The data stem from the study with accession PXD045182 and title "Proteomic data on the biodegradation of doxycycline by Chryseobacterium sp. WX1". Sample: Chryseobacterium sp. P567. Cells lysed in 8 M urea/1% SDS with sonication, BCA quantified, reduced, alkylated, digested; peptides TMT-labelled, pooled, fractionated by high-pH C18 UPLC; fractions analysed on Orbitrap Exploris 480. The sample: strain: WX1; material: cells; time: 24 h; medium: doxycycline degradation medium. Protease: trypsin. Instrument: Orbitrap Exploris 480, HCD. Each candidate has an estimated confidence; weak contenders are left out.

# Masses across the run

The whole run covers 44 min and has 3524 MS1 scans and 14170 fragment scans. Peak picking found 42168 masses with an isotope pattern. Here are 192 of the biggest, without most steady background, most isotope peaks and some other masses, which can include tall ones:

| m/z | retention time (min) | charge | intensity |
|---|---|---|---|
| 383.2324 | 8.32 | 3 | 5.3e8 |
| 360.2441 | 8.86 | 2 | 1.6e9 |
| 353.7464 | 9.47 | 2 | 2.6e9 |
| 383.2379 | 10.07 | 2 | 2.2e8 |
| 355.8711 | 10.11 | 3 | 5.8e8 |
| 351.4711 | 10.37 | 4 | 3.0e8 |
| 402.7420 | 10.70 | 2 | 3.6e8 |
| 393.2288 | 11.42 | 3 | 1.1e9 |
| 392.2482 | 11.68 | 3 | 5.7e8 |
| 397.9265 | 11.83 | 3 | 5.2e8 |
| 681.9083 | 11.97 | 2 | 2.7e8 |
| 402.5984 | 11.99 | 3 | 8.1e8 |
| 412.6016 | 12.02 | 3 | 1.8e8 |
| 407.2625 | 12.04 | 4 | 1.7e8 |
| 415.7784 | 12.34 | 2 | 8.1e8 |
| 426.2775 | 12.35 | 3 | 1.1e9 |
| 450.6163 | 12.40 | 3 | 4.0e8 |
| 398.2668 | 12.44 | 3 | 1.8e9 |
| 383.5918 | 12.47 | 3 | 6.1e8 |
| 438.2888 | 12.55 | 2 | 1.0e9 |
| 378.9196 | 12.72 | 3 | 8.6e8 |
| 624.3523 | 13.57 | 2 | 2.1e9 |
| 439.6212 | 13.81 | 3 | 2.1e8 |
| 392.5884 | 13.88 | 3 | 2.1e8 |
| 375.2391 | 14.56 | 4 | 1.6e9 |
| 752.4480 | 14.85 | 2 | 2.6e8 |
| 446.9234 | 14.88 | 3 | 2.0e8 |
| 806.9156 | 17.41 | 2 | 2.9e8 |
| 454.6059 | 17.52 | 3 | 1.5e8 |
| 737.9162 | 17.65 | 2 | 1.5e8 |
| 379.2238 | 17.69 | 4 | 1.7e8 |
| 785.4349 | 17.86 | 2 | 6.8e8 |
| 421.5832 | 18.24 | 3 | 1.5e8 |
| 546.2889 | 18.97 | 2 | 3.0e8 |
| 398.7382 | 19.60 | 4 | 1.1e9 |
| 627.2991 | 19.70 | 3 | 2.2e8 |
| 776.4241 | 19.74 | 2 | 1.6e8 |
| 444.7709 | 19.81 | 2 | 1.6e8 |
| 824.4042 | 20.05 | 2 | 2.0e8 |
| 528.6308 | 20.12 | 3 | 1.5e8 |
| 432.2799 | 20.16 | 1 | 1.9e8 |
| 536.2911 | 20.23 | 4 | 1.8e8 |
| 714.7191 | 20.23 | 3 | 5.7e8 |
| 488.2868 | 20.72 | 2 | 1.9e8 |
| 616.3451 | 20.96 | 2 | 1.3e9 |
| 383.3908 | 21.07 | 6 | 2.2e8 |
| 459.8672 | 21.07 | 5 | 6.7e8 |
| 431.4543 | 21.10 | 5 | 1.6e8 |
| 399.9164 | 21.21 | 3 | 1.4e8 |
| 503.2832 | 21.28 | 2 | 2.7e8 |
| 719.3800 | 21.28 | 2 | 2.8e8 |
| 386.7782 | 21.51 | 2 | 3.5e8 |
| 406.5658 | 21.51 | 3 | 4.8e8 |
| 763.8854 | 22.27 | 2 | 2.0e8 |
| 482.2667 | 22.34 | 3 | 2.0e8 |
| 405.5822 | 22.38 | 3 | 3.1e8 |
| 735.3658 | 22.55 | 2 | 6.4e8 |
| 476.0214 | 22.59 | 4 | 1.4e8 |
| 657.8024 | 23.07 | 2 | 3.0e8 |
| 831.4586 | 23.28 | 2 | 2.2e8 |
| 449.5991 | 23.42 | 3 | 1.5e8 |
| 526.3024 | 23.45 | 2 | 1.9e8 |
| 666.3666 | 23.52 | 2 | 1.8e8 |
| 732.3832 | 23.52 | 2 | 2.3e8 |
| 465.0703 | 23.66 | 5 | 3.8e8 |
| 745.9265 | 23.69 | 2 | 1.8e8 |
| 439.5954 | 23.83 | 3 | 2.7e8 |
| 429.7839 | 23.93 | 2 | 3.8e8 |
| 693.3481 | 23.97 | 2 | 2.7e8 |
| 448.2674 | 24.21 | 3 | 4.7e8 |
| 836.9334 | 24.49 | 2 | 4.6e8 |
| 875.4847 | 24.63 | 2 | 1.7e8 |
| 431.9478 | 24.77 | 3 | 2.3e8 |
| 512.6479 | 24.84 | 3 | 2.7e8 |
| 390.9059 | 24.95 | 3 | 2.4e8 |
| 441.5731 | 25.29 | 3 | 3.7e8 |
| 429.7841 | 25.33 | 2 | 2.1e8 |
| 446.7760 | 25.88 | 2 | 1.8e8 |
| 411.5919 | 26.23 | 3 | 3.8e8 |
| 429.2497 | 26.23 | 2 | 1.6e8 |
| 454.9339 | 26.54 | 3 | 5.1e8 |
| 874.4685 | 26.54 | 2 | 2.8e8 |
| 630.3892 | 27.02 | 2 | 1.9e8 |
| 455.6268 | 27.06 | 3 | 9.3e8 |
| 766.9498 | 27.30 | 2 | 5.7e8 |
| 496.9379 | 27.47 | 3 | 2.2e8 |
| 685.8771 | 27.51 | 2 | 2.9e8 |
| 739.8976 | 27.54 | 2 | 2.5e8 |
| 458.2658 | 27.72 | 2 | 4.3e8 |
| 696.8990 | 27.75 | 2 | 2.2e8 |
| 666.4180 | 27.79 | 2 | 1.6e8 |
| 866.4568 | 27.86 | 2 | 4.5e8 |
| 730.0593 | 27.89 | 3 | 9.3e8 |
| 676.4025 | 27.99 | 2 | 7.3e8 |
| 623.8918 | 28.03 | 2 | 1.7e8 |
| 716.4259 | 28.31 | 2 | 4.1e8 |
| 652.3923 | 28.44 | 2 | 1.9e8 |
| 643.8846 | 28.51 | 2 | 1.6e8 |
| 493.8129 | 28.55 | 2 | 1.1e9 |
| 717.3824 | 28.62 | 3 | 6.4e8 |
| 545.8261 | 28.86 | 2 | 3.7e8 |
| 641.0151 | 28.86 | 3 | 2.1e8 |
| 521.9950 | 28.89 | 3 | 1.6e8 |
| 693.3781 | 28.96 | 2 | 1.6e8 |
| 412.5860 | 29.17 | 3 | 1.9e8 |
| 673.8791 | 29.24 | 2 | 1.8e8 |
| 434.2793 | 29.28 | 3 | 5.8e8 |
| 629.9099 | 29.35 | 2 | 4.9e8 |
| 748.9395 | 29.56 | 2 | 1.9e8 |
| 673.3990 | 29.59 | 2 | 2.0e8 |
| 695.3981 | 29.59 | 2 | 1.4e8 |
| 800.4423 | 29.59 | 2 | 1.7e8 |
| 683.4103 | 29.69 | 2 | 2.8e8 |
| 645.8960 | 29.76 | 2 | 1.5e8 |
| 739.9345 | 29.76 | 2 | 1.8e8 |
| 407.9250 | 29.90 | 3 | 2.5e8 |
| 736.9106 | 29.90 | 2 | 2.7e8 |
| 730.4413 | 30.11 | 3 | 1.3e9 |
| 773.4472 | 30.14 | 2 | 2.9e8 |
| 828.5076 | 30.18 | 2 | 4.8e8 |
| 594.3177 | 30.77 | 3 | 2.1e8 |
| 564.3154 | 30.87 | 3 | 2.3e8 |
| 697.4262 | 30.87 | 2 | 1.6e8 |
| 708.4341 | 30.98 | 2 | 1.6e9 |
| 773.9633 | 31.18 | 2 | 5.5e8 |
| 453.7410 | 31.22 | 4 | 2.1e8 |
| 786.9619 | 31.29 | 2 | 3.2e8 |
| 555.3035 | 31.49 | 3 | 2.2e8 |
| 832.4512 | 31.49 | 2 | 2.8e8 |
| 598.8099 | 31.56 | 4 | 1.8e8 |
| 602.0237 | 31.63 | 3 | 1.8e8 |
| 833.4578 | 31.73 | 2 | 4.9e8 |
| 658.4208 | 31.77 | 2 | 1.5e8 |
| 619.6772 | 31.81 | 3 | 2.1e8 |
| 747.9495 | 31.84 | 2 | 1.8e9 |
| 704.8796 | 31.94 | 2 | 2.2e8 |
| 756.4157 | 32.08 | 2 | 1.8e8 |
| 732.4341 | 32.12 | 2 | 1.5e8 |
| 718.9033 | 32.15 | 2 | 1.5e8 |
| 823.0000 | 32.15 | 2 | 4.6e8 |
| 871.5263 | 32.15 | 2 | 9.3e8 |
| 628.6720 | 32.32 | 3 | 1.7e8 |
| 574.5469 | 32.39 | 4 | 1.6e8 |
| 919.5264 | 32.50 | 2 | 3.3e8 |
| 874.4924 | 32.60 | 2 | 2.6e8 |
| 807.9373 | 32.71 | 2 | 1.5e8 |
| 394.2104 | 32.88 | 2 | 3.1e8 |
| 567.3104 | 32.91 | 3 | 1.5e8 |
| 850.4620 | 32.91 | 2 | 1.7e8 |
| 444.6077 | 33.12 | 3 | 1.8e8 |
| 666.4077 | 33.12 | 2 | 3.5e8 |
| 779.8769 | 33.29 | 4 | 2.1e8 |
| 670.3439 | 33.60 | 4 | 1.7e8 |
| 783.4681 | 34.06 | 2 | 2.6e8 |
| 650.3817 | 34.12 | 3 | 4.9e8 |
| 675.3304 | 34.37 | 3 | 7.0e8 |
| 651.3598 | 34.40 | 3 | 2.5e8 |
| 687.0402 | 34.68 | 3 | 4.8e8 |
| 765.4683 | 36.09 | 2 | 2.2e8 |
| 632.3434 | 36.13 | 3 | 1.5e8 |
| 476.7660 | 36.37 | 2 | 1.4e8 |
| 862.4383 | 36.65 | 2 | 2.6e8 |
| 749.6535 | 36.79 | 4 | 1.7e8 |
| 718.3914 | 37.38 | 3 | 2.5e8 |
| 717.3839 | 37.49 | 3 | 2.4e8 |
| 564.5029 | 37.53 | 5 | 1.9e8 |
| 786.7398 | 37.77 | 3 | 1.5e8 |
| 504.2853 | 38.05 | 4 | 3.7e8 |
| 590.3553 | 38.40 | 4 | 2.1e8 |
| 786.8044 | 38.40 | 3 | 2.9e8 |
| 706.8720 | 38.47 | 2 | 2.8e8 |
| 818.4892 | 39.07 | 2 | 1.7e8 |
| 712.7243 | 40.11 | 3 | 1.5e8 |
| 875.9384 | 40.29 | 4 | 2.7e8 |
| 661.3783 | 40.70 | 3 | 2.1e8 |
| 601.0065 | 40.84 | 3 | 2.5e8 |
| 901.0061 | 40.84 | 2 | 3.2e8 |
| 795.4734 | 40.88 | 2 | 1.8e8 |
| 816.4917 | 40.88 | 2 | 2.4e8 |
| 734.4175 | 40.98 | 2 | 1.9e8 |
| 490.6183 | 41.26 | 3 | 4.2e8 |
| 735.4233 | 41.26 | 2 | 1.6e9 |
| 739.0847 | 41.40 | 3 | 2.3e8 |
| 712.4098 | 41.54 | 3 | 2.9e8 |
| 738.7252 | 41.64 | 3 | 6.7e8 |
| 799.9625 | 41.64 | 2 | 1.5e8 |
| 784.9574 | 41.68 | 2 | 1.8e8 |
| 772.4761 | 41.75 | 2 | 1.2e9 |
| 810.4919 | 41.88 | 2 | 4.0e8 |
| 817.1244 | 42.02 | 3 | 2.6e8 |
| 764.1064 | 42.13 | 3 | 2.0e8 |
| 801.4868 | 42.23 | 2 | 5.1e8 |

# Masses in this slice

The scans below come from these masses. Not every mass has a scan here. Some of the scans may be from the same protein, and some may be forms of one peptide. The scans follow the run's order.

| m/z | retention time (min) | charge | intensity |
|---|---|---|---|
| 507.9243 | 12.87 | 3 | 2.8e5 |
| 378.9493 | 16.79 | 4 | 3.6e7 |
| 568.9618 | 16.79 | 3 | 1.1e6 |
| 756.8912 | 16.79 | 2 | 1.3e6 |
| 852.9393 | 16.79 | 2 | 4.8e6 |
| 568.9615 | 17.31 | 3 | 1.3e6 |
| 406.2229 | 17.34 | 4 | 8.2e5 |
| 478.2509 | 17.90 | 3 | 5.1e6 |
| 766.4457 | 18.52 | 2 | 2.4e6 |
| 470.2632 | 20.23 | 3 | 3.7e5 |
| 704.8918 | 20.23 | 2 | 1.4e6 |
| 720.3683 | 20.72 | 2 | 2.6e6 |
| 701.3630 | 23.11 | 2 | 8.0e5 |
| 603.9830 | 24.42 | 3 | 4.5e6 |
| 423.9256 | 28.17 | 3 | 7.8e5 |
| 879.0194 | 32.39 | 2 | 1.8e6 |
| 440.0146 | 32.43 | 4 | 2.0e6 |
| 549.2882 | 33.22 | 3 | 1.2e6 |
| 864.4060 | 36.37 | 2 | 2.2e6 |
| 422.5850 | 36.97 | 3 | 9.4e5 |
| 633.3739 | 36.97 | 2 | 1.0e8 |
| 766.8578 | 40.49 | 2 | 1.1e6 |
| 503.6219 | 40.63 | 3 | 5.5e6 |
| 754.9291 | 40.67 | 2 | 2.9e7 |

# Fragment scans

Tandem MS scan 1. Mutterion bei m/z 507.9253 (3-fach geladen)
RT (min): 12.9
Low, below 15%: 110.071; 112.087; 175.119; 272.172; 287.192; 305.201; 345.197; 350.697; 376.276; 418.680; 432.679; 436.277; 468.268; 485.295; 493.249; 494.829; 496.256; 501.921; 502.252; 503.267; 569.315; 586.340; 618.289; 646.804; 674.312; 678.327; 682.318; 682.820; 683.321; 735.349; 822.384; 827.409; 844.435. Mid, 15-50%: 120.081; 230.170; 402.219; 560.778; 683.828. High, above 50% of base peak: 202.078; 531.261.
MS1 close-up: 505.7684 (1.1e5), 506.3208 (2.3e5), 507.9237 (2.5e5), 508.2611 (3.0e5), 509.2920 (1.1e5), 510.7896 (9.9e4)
Identified fragments: imm R-NH3 112.087, imm F 120.081, y1 175.119, intact tag 230.170, y2 272.172, b1 287.192, y6^2 350.697, b2 402.219, y4-NH3 468.268, y4 485.295, y9^2 496.256, precursor-H2O^3 501.921, precursor-NH3^3 502.252, a3 503.267, b3 531.261, y10^2 560.778, y5-NH3 569.315, y5 586.340, y11^2 618.289, b4 678.327, b5 735.349, b6 822.384, y8-NH3 827.409, y8 844.435
Candidate: [TMT6plex]-GN[Deamidated]EFGSNTGRPR
Chance of being right: 99%
From: Adenylosuccinate synthetase (purA, A0A411DHZ1, Chryseobacterium indologenes)

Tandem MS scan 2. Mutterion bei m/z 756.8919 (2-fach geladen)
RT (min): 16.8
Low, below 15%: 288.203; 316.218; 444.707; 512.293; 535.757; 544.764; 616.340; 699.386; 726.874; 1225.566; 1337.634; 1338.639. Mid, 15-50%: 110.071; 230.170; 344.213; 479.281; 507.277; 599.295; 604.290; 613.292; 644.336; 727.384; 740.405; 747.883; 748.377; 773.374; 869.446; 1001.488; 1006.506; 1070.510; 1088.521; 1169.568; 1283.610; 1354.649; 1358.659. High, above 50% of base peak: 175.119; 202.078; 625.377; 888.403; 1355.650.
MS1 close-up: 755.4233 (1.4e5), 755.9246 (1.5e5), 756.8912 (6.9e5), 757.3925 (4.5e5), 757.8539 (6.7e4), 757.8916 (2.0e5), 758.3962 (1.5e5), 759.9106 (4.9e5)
Identified fragments: imm H 110.071, y1 175.119, intact tag 230.170, y2 288.203, a1 316.218, b1 344.213, b5^2 444.707, a2 479.281, b2 507.277, y4 512.293, b7-H2O^2 535.757, b7^2 544.764, b8-H2O^2 604.290, b8^2 613.292, a3 616.340, y5 625.377, b3 644.336, y6 740.405, precursor-H2O^2 747.883, precursor-NH3^2 748.377, b4 773.374, y7 869.446, b5 888.403, b6 1001.488, y8 1006.506, b7-H2O 1070.510, b7 1088.521, y9 1169.568
Candidate: [TMT6plex]-NYHEDLSHIR
Chance of being right: 99%
From: Uncharacterized protein (AOB46_17395, A0A0N0ZVA9, Chryseobacterium indologenes)

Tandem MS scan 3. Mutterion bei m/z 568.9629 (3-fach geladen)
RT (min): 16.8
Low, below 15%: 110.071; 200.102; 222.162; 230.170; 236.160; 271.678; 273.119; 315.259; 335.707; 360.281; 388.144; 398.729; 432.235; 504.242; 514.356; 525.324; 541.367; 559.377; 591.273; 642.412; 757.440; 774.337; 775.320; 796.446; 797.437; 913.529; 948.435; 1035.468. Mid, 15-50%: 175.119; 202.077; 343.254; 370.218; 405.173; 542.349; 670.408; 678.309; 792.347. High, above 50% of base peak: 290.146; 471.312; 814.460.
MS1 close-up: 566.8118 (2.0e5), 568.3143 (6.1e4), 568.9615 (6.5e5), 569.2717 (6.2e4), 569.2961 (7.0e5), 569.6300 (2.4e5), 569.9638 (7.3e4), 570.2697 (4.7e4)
Identified fragments: y1 175.119, internal-QA 200.102, intact tag 230.170, y2-NH3 273.119, y2 290.146, a1 315.259, b1 343.254, y3-NH3 388.144, y3 405.173, b2 471.312, y4 504.242, a3 514.356, b3-NH3 525.324, b3 542.349, y5 591.273, a4 642.412, b4 670.408, y6 678.309, b5 757.440, y7-H2O 774.337, y7-NH3 775.320, y7 792.347, b6-H2O 796.446, b6-NH3 797.437, b6 814.460, b7 913.529, y9 948.435, y10 1035.468
Candidate: [TMT6plex]-IQAQSGVNSSVN[Deamidated]DR
Chance of being right: 99%
From: UDP-3-O-acylglucosamine N-acyltransferase (lpxD, A0A411DJJ8, Chryseobacterium indologenes)

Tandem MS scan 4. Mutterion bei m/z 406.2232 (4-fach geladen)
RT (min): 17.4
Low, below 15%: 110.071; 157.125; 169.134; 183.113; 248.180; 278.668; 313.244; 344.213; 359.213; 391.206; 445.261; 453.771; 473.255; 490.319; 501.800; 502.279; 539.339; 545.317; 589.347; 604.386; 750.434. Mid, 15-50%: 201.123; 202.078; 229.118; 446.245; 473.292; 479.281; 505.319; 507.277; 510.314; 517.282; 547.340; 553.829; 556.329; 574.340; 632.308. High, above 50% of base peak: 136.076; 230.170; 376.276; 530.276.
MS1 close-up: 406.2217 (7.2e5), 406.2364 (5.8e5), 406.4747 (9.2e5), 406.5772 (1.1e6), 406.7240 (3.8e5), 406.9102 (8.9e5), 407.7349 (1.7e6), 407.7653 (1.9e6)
Identified fragments: imm Y 136.076, a2 201.123, b2 229.118, intact tag 230.170, y1 376.276, y5-NH3^2 445.261, y5^2 453.771, y6-NH3^2 501.800, y6^2 510.314, y2 539.339, y7-NH3^2 545.317, y7^2 553.829, y8^2 589.347, y4 750.434
Candidate: VETDASLRPNYK[TMT6plex]
Chance of being right: 99%
From: SPOR domain-containing protein (EU348_18215, A0A411DRM5, Chryseobacterium indologenes)

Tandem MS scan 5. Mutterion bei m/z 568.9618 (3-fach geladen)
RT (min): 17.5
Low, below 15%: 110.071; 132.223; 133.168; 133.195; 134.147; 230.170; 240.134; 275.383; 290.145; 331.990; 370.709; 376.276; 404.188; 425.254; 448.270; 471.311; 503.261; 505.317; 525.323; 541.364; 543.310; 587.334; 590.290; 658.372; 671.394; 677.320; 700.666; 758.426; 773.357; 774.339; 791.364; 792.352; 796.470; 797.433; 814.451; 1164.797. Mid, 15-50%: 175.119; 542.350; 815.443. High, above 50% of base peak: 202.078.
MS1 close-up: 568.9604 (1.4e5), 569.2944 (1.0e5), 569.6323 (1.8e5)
The same precursor as scan 3. A modification may sit on another residue here, which would move the fragments between the two sites. Recurring here: that scan's b2, b3, y1 and y2.
Identified fragments: y1 175.119, intact tag 230.170, y2 290.145, y3 404.188, b2 471.311, y4 503.261, b3-NH3 525.323, b3 542.350, y5 590.290, b4 671.394, y6 677.320, b5 758.426, y7-H2O 773.357, y7-NH3 774.339, y7 791.364, b6-H2O 797.433, b6 815.443
Candidate: [TMT6plex]-IQAQ[Deamidated]SGVNSSVNDR
Chance of being right: 99%
From: UDP-3-O-acylglucosamine N-acyltransferase (lpxD, A0A411DJJ8, Chryseobacterium indologenes)

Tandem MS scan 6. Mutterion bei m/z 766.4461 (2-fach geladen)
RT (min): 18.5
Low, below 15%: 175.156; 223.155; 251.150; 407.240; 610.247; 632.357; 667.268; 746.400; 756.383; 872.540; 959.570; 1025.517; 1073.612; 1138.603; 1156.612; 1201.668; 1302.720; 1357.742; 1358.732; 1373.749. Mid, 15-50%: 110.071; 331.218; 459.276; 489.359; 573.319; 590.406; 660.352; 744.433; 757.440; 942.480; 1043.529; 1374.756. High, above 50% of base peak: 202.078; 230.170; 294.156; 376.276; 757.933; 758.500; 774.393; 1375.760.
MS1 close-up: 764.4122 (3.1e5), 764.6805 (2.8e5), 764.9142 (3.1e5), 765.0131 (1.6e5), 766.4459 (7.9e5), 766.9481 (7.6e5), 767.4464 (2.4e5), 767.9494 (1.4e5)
Identified fragments: intact tag 230.170, b1 331.218, y1 376.276, b2 459.276, y2 489.359, b3 573.319, y3 590.406, a4 632.357, b4 660.352, a5 746.400, b5-H2O 756.383, precursor-H2O^2 757.440, precursor-NH3^2 757.933, y5 758.500, b5 774.393, y6 872.540, b7 942.480, y7 959.570, b8-H2O 1025.517, b8 1043.529, y8 1073.612, b9-H2O 1138.603, b9 1156.612, y9 1201.668
Candidate: [TMT6plex]-TQNSNPATIK[TMT6plex]
Chance of being right: 99%
From: T9SS type A sorting domain-containing protein (EU348_01575, A0A411DHQ3, Chryseobacterium indologenes)

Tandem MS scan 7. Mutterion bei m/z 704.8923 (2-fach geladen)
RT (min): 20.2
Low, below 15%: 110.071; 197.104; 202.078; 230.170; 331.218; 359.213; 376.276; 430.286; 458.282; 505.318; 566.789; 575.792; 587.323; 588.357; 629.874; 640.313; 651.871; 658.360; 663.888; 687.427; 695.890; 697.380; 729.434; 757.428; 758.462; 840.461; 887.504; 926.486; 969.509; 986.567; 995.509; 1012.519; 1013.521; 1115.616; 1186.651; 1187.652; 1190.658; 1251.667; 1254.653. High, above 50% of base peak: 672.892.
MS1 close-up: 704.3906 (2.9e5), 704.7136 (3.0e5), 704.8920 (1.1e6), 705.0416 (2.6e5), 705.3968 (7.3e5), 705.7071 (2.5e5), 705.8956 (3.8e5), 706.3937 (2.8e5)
Identified fragments: intact tag 230.170, a1 331.218, b1 359.213, y1 376.276, a2 430.286, b2 458.282, y2 505.318, b3 587.323, y3-CH4SO 588.357, b4 658.360, precursor-CH4SO^2 672.892, y4-CH4SO 687.427, precursor-H2O^2 695.890, a5 729.434, b5 757.428, y5-CH4SO 758.462, b6-CH4SO 840.461, y6-CH4SO 887.504, b7-CH4SO 969.509, y7-CH4SO 986.567
Candidate: [TMT6plex]-EVEAVM[Oxidation]EK[TMT6plex]
Chance of being right: 95%
From: Dephospho-CoA kinase (coaE, A0A1Z3W5N2, Chryseobacterium indologenes)

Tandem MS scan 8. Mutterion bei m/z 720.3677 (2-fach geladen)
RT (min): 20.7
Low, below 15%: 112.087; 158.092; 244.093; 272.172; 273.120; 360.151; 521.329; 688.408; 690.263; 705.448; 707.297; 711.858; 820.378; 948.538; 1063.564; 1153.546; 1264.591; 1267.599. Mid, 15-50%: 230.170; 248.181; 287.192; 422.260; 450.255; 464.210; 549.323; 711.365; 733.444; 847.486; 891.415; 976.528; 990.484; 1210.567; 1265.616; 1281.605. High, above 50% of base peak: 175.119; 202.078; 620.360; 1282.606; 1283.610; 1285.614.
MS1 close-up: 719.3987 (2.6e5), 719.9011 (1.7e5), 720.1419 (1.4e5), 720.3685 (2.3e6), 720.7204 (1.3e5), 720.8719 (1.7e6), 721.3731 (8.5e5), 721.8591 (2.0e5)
Identified fragments: imm R-NH3 112.087, y1-NH3 158.092, y1 175.119, intact tag 230.170, internal-NE 244.093, y2-NH3 273.120, b1 287.192, y3-NH3 360.151, a2 422.260, b2 450.255, y4 464.210, a3 521.329, b3 549.323, b4 620.360, y6-NH3 690.263, a5 705.448, y6 707.297, precursor-H2O^2 711.365, precursor-NH3^2 711.858, b5 733.444, y7 820.378, b6 847.486, y8 891.415, a7 948.538, b7 976.528, y9 990.484, b8 1063.564, y10 1153.546, b10 1265.616
Candidate: [TMT6plex]-GYVALNESSDR
Chance of being right: 99%
From: TIR domain-containing protein (SAMN05421785_101666, A0A1N7KQP3, Chryseobacterium gambrini)

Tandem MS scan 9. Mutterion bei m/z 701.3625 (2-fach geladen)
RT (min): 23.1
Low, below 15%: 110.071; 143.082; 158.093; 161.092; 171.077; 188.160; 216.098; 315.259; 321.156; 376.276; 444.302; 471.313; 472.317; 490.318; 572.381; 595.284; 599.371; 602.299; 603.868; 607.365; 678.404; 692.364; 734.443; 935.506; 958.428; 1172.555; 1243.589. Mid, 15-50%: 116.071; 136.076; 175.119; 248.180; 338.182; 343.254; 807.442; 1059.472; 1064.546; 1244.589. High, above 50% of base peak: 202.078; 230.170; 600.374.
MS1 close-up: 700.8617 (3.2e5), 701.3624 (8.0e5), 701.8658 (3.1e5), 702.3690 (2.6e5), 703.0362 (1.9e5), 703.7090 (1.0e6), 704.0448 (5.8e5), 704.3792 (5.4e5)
Identified fragments: imm Y 136.076, y1-NH3 158.093, y1 175.119, intact tag 230.170, a1 315.259, y2-NH3 321.156, y2 338.182, b1 343.254, b2 444.302, y4 595.284, b3 607.365, b4 678.404, precursor-H2O^2 692.364, b5 807.442, b6 935.506, y7 958.428, y8 1059.472, b7 1064.546
Candidate: [TMT6plex]-ITYAEQEYR
Chance of being right: 99%
From: Efflux RND transporter periplasmic adaptor subunit (EU348_12645, A0A411DNW3, Chryseobacterium indologenes)

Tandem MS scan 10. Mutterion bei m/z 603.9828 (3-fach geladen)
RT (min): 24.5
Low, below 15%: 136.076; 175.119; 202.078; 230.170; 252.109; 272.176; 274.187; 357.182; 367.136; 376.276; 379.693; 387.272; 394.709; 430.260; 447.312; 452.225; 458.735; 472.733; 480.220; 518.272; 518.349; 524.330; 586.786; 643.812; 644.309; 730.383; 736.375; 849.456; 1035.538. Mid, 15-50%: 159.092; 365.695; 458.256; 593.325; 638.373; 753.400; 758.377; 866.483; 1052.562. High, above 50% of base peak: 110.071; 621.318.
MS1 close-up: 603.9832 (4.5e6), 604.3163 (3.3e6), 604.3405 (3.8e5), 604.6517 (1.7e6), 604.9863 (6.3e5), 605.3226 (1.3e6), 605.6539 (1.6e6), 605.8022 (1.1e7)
Identified fragments: imm H 110.071, imm Y 136.076, imm W 159.092, y1 175.119, intact tag 230.170, internal-NH 252.109, y2 274.187, internal-DNH 367.136, b5^2 379.693, y3 387.272, a3 430.260, b3 458.256, b6^2 472.733, internal-IDNH 480.220, y8-NH3^2 518.272, y4 524.330, b8^2 586.786, a4 593.325, b4 621.318, y5 638.373, b9^2 643.812, b9^2+i 644.309, a5 730.383, y6-NH3 736.375, y6 753.400, b5 758.377, y7-NH3 849.456, y7 866.483, y8-NH3 1035.538, y8 1052.562
Candidate: [TMT6plex]-GGNYHWIDNHLVR
Chance of being right: 99%
From: Phosphoheptose isomerase (EG352_22690, A0A1Z3VY43, Chryseobacterium indologenes)

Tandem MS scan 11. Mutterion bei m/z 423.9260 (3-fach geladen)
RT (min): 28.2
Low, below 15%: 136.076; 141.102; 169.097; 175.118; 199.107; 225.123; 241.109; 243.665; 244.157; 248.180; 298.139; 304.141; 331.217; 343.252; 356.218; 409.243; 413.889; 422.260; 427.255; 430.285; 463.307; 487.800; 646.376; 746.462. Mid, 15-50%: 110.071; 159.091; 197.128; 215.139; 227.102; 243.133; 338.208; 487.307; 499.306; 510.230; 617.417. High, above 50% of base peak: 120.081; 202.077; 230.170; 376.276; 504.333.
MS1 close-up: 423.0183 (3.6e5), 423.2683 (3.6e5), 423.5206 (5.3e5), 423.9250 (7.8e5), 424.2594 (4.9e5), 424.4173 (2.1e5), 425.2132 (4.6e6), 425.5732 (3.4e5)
Identified fragments: -
Candidate: not identified

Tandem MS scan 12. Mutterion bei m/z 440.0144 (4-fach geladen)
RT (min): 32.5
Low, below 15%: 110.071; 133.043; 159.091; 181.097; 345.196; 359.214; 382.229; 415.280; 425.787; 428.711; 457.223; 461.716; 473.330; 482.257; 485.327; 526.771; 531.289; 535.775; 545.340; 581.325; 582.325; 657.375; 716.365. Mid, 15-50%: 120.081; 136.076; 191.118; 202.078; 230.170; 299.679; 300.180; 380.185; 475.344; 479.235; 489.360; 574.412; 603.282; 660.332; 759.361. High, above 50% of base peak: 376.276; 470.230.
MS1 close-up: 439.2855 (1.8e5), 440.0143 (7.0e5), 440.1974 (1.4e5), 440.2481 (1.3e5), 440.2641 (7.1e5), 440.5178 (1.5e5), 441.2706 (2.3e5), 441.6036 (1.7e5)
Identified fragments: imm H 110.071, imm Y 136.076, intact tag 230.170, b1 345.196, y1 376.276, b4^2 380.185, b5^2 428.711, b6-H2O^2 470.230, y2 475.344, b6^2 479.235, b2 482.257, b7-H2O^2 526.771, b7^2 535.775, y3 574.412, b4 759.361
Candidate: [TMT6plex]-N[Deamidated]HYNPTLIVVK[TMT6plex]
Chance of being right: 99%
From: UDP-3-O-acylglucosamine N-acyltransferase (lpxD, A0A411DJJ8, Chryseobacterium indologenes)

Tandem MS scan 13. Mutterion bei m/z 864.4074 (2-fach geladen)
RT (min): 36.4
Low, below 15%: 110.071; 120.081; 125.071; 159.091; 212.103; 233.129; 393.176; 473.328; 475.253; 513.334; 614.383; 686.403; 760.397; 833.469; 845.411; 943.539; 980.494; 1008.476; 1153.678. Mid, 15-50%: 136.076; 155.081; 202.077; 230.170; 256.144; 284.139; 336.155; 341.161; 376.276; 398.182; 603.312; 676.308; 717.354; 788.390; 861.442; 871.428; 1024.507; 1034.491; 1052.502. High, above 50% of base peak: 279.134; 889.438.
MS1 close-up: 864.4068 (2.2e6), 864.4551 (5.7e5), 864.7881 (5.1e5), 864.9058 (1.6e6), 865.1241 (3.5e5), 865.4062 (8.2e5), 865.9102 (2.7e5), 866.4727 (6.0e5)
Identified fragments: imm Y 136.076, internal-GP 155.081, imm W 159.091, internal-GGP 212.103, intact tag 230.170, internal-PW-CO 256.144, y2 279.134, internal-PW 284.139, y3 336.155, internal-PWG 341.161, y4 393.176, internal-PWGG 398.182, b3 475.253, b4 603.312, y6 676.308, b5 717.354, a6 760.397, b6 788.390, a7 861.442, b7-H2O 871.428, b7 889.438, a8 1024.507, b8-H2O 1034.491, b8 1052.502
Candidate: [TMT6plex]-GGMQNATYPWGGPY
Chance of being right: 99%
From: Gliding motility lipoprotein GldK (gldK, A0AAD0YZ93, Chryseobacterium indologenes)

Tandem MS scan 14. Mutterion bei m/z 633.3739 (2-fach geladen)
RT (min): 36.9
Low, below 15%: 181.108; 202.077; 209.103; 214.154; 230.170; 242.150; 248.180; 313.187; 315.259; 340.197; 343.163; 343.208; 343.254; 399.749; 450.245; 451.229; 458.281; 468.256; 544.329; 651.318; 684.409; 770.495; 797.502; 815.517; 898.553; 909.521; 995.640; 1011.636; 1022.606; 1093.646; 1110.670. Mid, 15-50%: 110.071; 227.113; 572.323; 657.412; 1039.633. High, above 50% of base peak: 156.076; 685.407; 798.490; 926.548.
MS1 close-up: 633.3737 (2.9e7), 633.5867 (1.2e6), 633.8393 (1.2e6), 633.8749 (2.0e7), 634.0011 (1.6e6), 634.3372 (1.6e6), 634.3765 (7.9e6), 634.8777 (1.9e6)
Identified fragments: imm H 110.071, y1 156.076, y2-H2O 209.103, internal-IQ-CO 214.154, y2 227.113, intact tag 230.170, internal-IQ 242.150, internal-QIA 313.187, a1 315.259, y3 340.197, internal-DNL 343.163, b1 343.254, y4-H2O 450.245, y4-NH3 451.229, b2 458.281, y4 468.256, a3 544.329, b3 572.323, a4 657.412, b4 685.407, a5 770.495, b5 798.490, a6 898.553, b6-NH3 909.521, b6 926.548, a7 1011.636, b7-NH3 1022.606, b7 1039.633, b8-NH3 1093.646, b8 1110.670
Candidate: [TMT6plex]-IDNLIQIAH
Chance of being right: 99%
From: UDP-3-O-acylglucosamine N-acyltransferase (lpxD, A0A411DJJ8, Chryseobacterium indologenes)

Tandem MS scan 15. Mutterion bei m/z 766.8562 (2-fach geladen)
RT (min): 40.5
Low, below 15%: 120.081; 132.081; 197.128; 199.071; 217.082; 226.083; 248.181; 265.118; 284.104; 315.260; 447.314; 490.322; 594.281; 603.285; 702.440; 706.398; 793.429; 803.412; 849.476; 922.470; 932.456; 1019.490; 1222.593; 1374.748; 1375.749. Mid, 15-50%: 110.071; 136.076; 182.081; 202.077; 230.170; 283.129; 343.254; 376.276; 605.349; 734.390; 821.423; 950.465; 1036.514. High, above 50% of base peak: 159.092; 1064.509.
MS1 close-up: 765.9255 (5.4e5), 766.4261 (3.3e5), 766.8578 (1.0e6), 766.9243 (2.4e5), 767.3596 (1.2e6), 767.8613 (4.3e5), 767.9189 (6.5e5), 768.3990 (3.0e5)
Identified fragments: imm F 120.081, imm Y 136.076, imm W 159.092, y1 182.081, internal-ES-H2O 199.071, internal-ES 217.082, intact tag 230.170, y2-H2O 265.118, y2 283.129, a1 315.260, b1 343.254, b2 490.322, b3 605.349, a4 706.398, b4 734.390, a5 793.429, b5-H2O 803.412, b5 821.423, a6 922.470, b6-H2O 932.456, b6 950.465, a7 1036.514, b7 1064.509
Candidate: [TMT6plex]-LFDESENWTY
Chance of being right: 99%
From: FAD-binding oxidoreductase (EU348_16810, A0A411DQV4, Chryseobacterium indologenes)

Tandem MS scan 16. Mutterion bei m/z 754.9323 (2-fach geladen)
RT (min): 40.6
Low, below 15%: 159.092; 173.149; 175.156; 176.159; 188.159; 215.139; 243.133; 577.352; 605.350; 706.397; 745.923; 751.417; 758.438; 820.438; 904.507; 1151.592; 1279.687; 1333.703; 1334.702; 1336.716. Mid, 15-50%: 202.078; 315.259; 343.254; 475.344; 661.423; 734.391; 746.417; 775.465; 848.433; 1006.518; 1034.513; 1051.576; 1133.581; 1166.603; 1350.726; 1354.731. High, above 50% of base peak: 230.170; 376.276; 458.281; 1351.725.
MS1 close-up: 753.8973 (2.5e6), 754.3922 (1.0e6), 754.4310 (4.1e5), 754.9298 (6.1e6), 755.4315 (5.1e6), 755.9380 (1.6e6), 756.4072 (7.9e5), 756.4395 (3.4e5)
Identified fragments: imm W 159.092, intact tag 230.170, a1 315.259, b1 343.254, y1 376.276, b2 458.281, y2 475.344, a3 577.352, b3 605.350, y3 661.423, a4 706.397, b4 734.391, precursor-H2O^2 745.923, precursor-NH3^2 746.417, y4-NH3 758.438, y4 775.465, a5 820.438, b5 848.433, y5 904.507, a6 1006.518, b6 1034.513, y6 1051.576, b7 1133.581, y7 1166.603
Candidate: [TMT6plex]-IDFENWVK[TMT6plex]
Chance of being right: 98%
From: Dephospho-CoA kinase (coaE, A0A1Z3W5N2, Chryseobacterium indologenes)

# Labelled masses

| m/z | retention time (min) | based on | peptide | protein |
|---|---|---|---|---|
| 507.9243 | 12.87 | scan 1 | [TMT6plex]-GN[Deamidated]EFGSNTGRPR | purA |
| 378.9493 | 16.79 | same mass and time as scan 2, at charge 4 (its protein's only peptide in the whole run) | [TMT6plex]-NYHEDLSHIR | Uncharacterized protein (A0A0N0ZVA9) (rests on one peptide) |
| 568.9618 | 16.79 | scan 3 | [TMT6plex]-IQAQSGVNSSVN[Deamidated]DR | lpxD |
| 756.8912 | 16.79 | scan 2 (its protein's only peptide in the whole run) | [TMT6plex]-NYHEDLSHIR | Uncharacterized protein (A0A0N0ZVA9) (rests on one peptide) |
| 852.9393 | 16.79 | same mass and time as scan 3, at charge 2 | [TMT6plex]-IQAQSGVNSSVN[Deamidated]DR | lpxD |
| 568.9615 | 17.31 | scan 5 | [TMT6plex]-IQAQ[Deamidated]SGVNSSVNDR | lpxD |
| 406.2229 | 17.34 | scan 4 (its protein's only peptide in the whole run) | VETDASLRPNYK[TMT6plex] | SPOR domain-containing protein (A0A411DRM5) (rests on one peptide) |
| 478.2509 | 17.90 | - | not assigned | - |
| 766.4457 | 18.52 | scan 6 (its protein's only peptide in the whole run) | [TMT6plex]-TQNSNPATIK[TMT6plex] | T9SS type A sorting domain-containing protein (A0A411DHQ3) (rests on one peptide) |
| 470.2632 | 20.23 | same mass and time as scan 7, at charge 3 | [TMT6plex]-EVEAVM[Oxidation]EK[TMT6plex] | coaE |
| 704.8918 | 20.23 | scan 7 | [TMT6plex]-EVEAVM[Oxidation]EK[TMT6plex] | coaE |
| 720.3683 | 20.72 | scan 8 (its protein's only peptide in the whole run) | [TMT6plex]-GYVALNESSDR | TIR domain-containing protein (A0A1N7KQP3) (rests on one peptide) |
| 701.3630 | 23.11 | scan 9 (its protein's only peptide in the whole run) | [TMT6plex]-ITYAEQEYR | Efflux RND transporter periplasmic adaptor subunit (A0A411DNW3) (rests on one peptide) |
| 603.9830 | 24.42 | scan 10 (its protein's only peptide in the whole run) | [TMT6plex]-GGNYHWIDNHLVR | Phosphoheptose isomerase (A0A1Z3VY43) (rests on one peptide) |
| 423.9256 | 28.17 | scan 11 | not assigned | - |
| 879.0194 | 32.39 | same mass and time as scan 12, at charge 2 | [TMT6plex]-N[Deamidated]HYNPTLIVVK[TMT6plex] | lpxD |
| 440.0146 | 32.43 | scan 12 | [TMT6plex]-N[Deamidated]HYNPTLIVVK[TMT6plex] | lpxD |
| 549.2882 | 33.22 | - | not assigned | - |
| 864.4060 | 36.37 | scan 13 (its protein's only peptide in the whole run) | [TMT6plex]-GGMQNATYPWGGPY | gldK (rests on one peptide) |
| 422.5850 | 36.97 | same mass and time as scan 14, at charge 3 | [TMT6plex]-IDNLIQIAH | lpxD |
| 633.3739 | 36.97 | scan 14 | [TMT6plex]-IDNLIQIAH | lpxD |
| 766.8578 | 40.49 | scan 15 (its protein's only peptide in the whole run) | [TMT6plex]-LFDESENWTY | FAD-binding oxidoreductase (A0A411DQV4) (rests on one peptide) |
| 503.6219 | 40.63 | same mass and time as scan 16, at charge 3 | [TMT6plex]-IDFENWVK[TMT6plex] | coaE |
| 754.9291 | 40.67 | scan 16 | [TMT6plex]-IDFENWVK[TMT6plex] | coaE |

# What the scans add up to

- Scans 3, 5, 12 and 14: 3 peptides of UDP-3-O-acylglucosamine N-acyltransferase (lpxD, A0A411DJJ8, Chryseobacterium indologenes). These scans cover residues 68-78, 232-240 and 286-299 of its 343 residues.
- Scans 7 and 16: 2 peptides of Dephospho-CoA kinase (coaE, A0A1Z3W5N2, Chryseobacterium indologenes). These scans cover residues 109-116 and 166-173 of its 209 residues.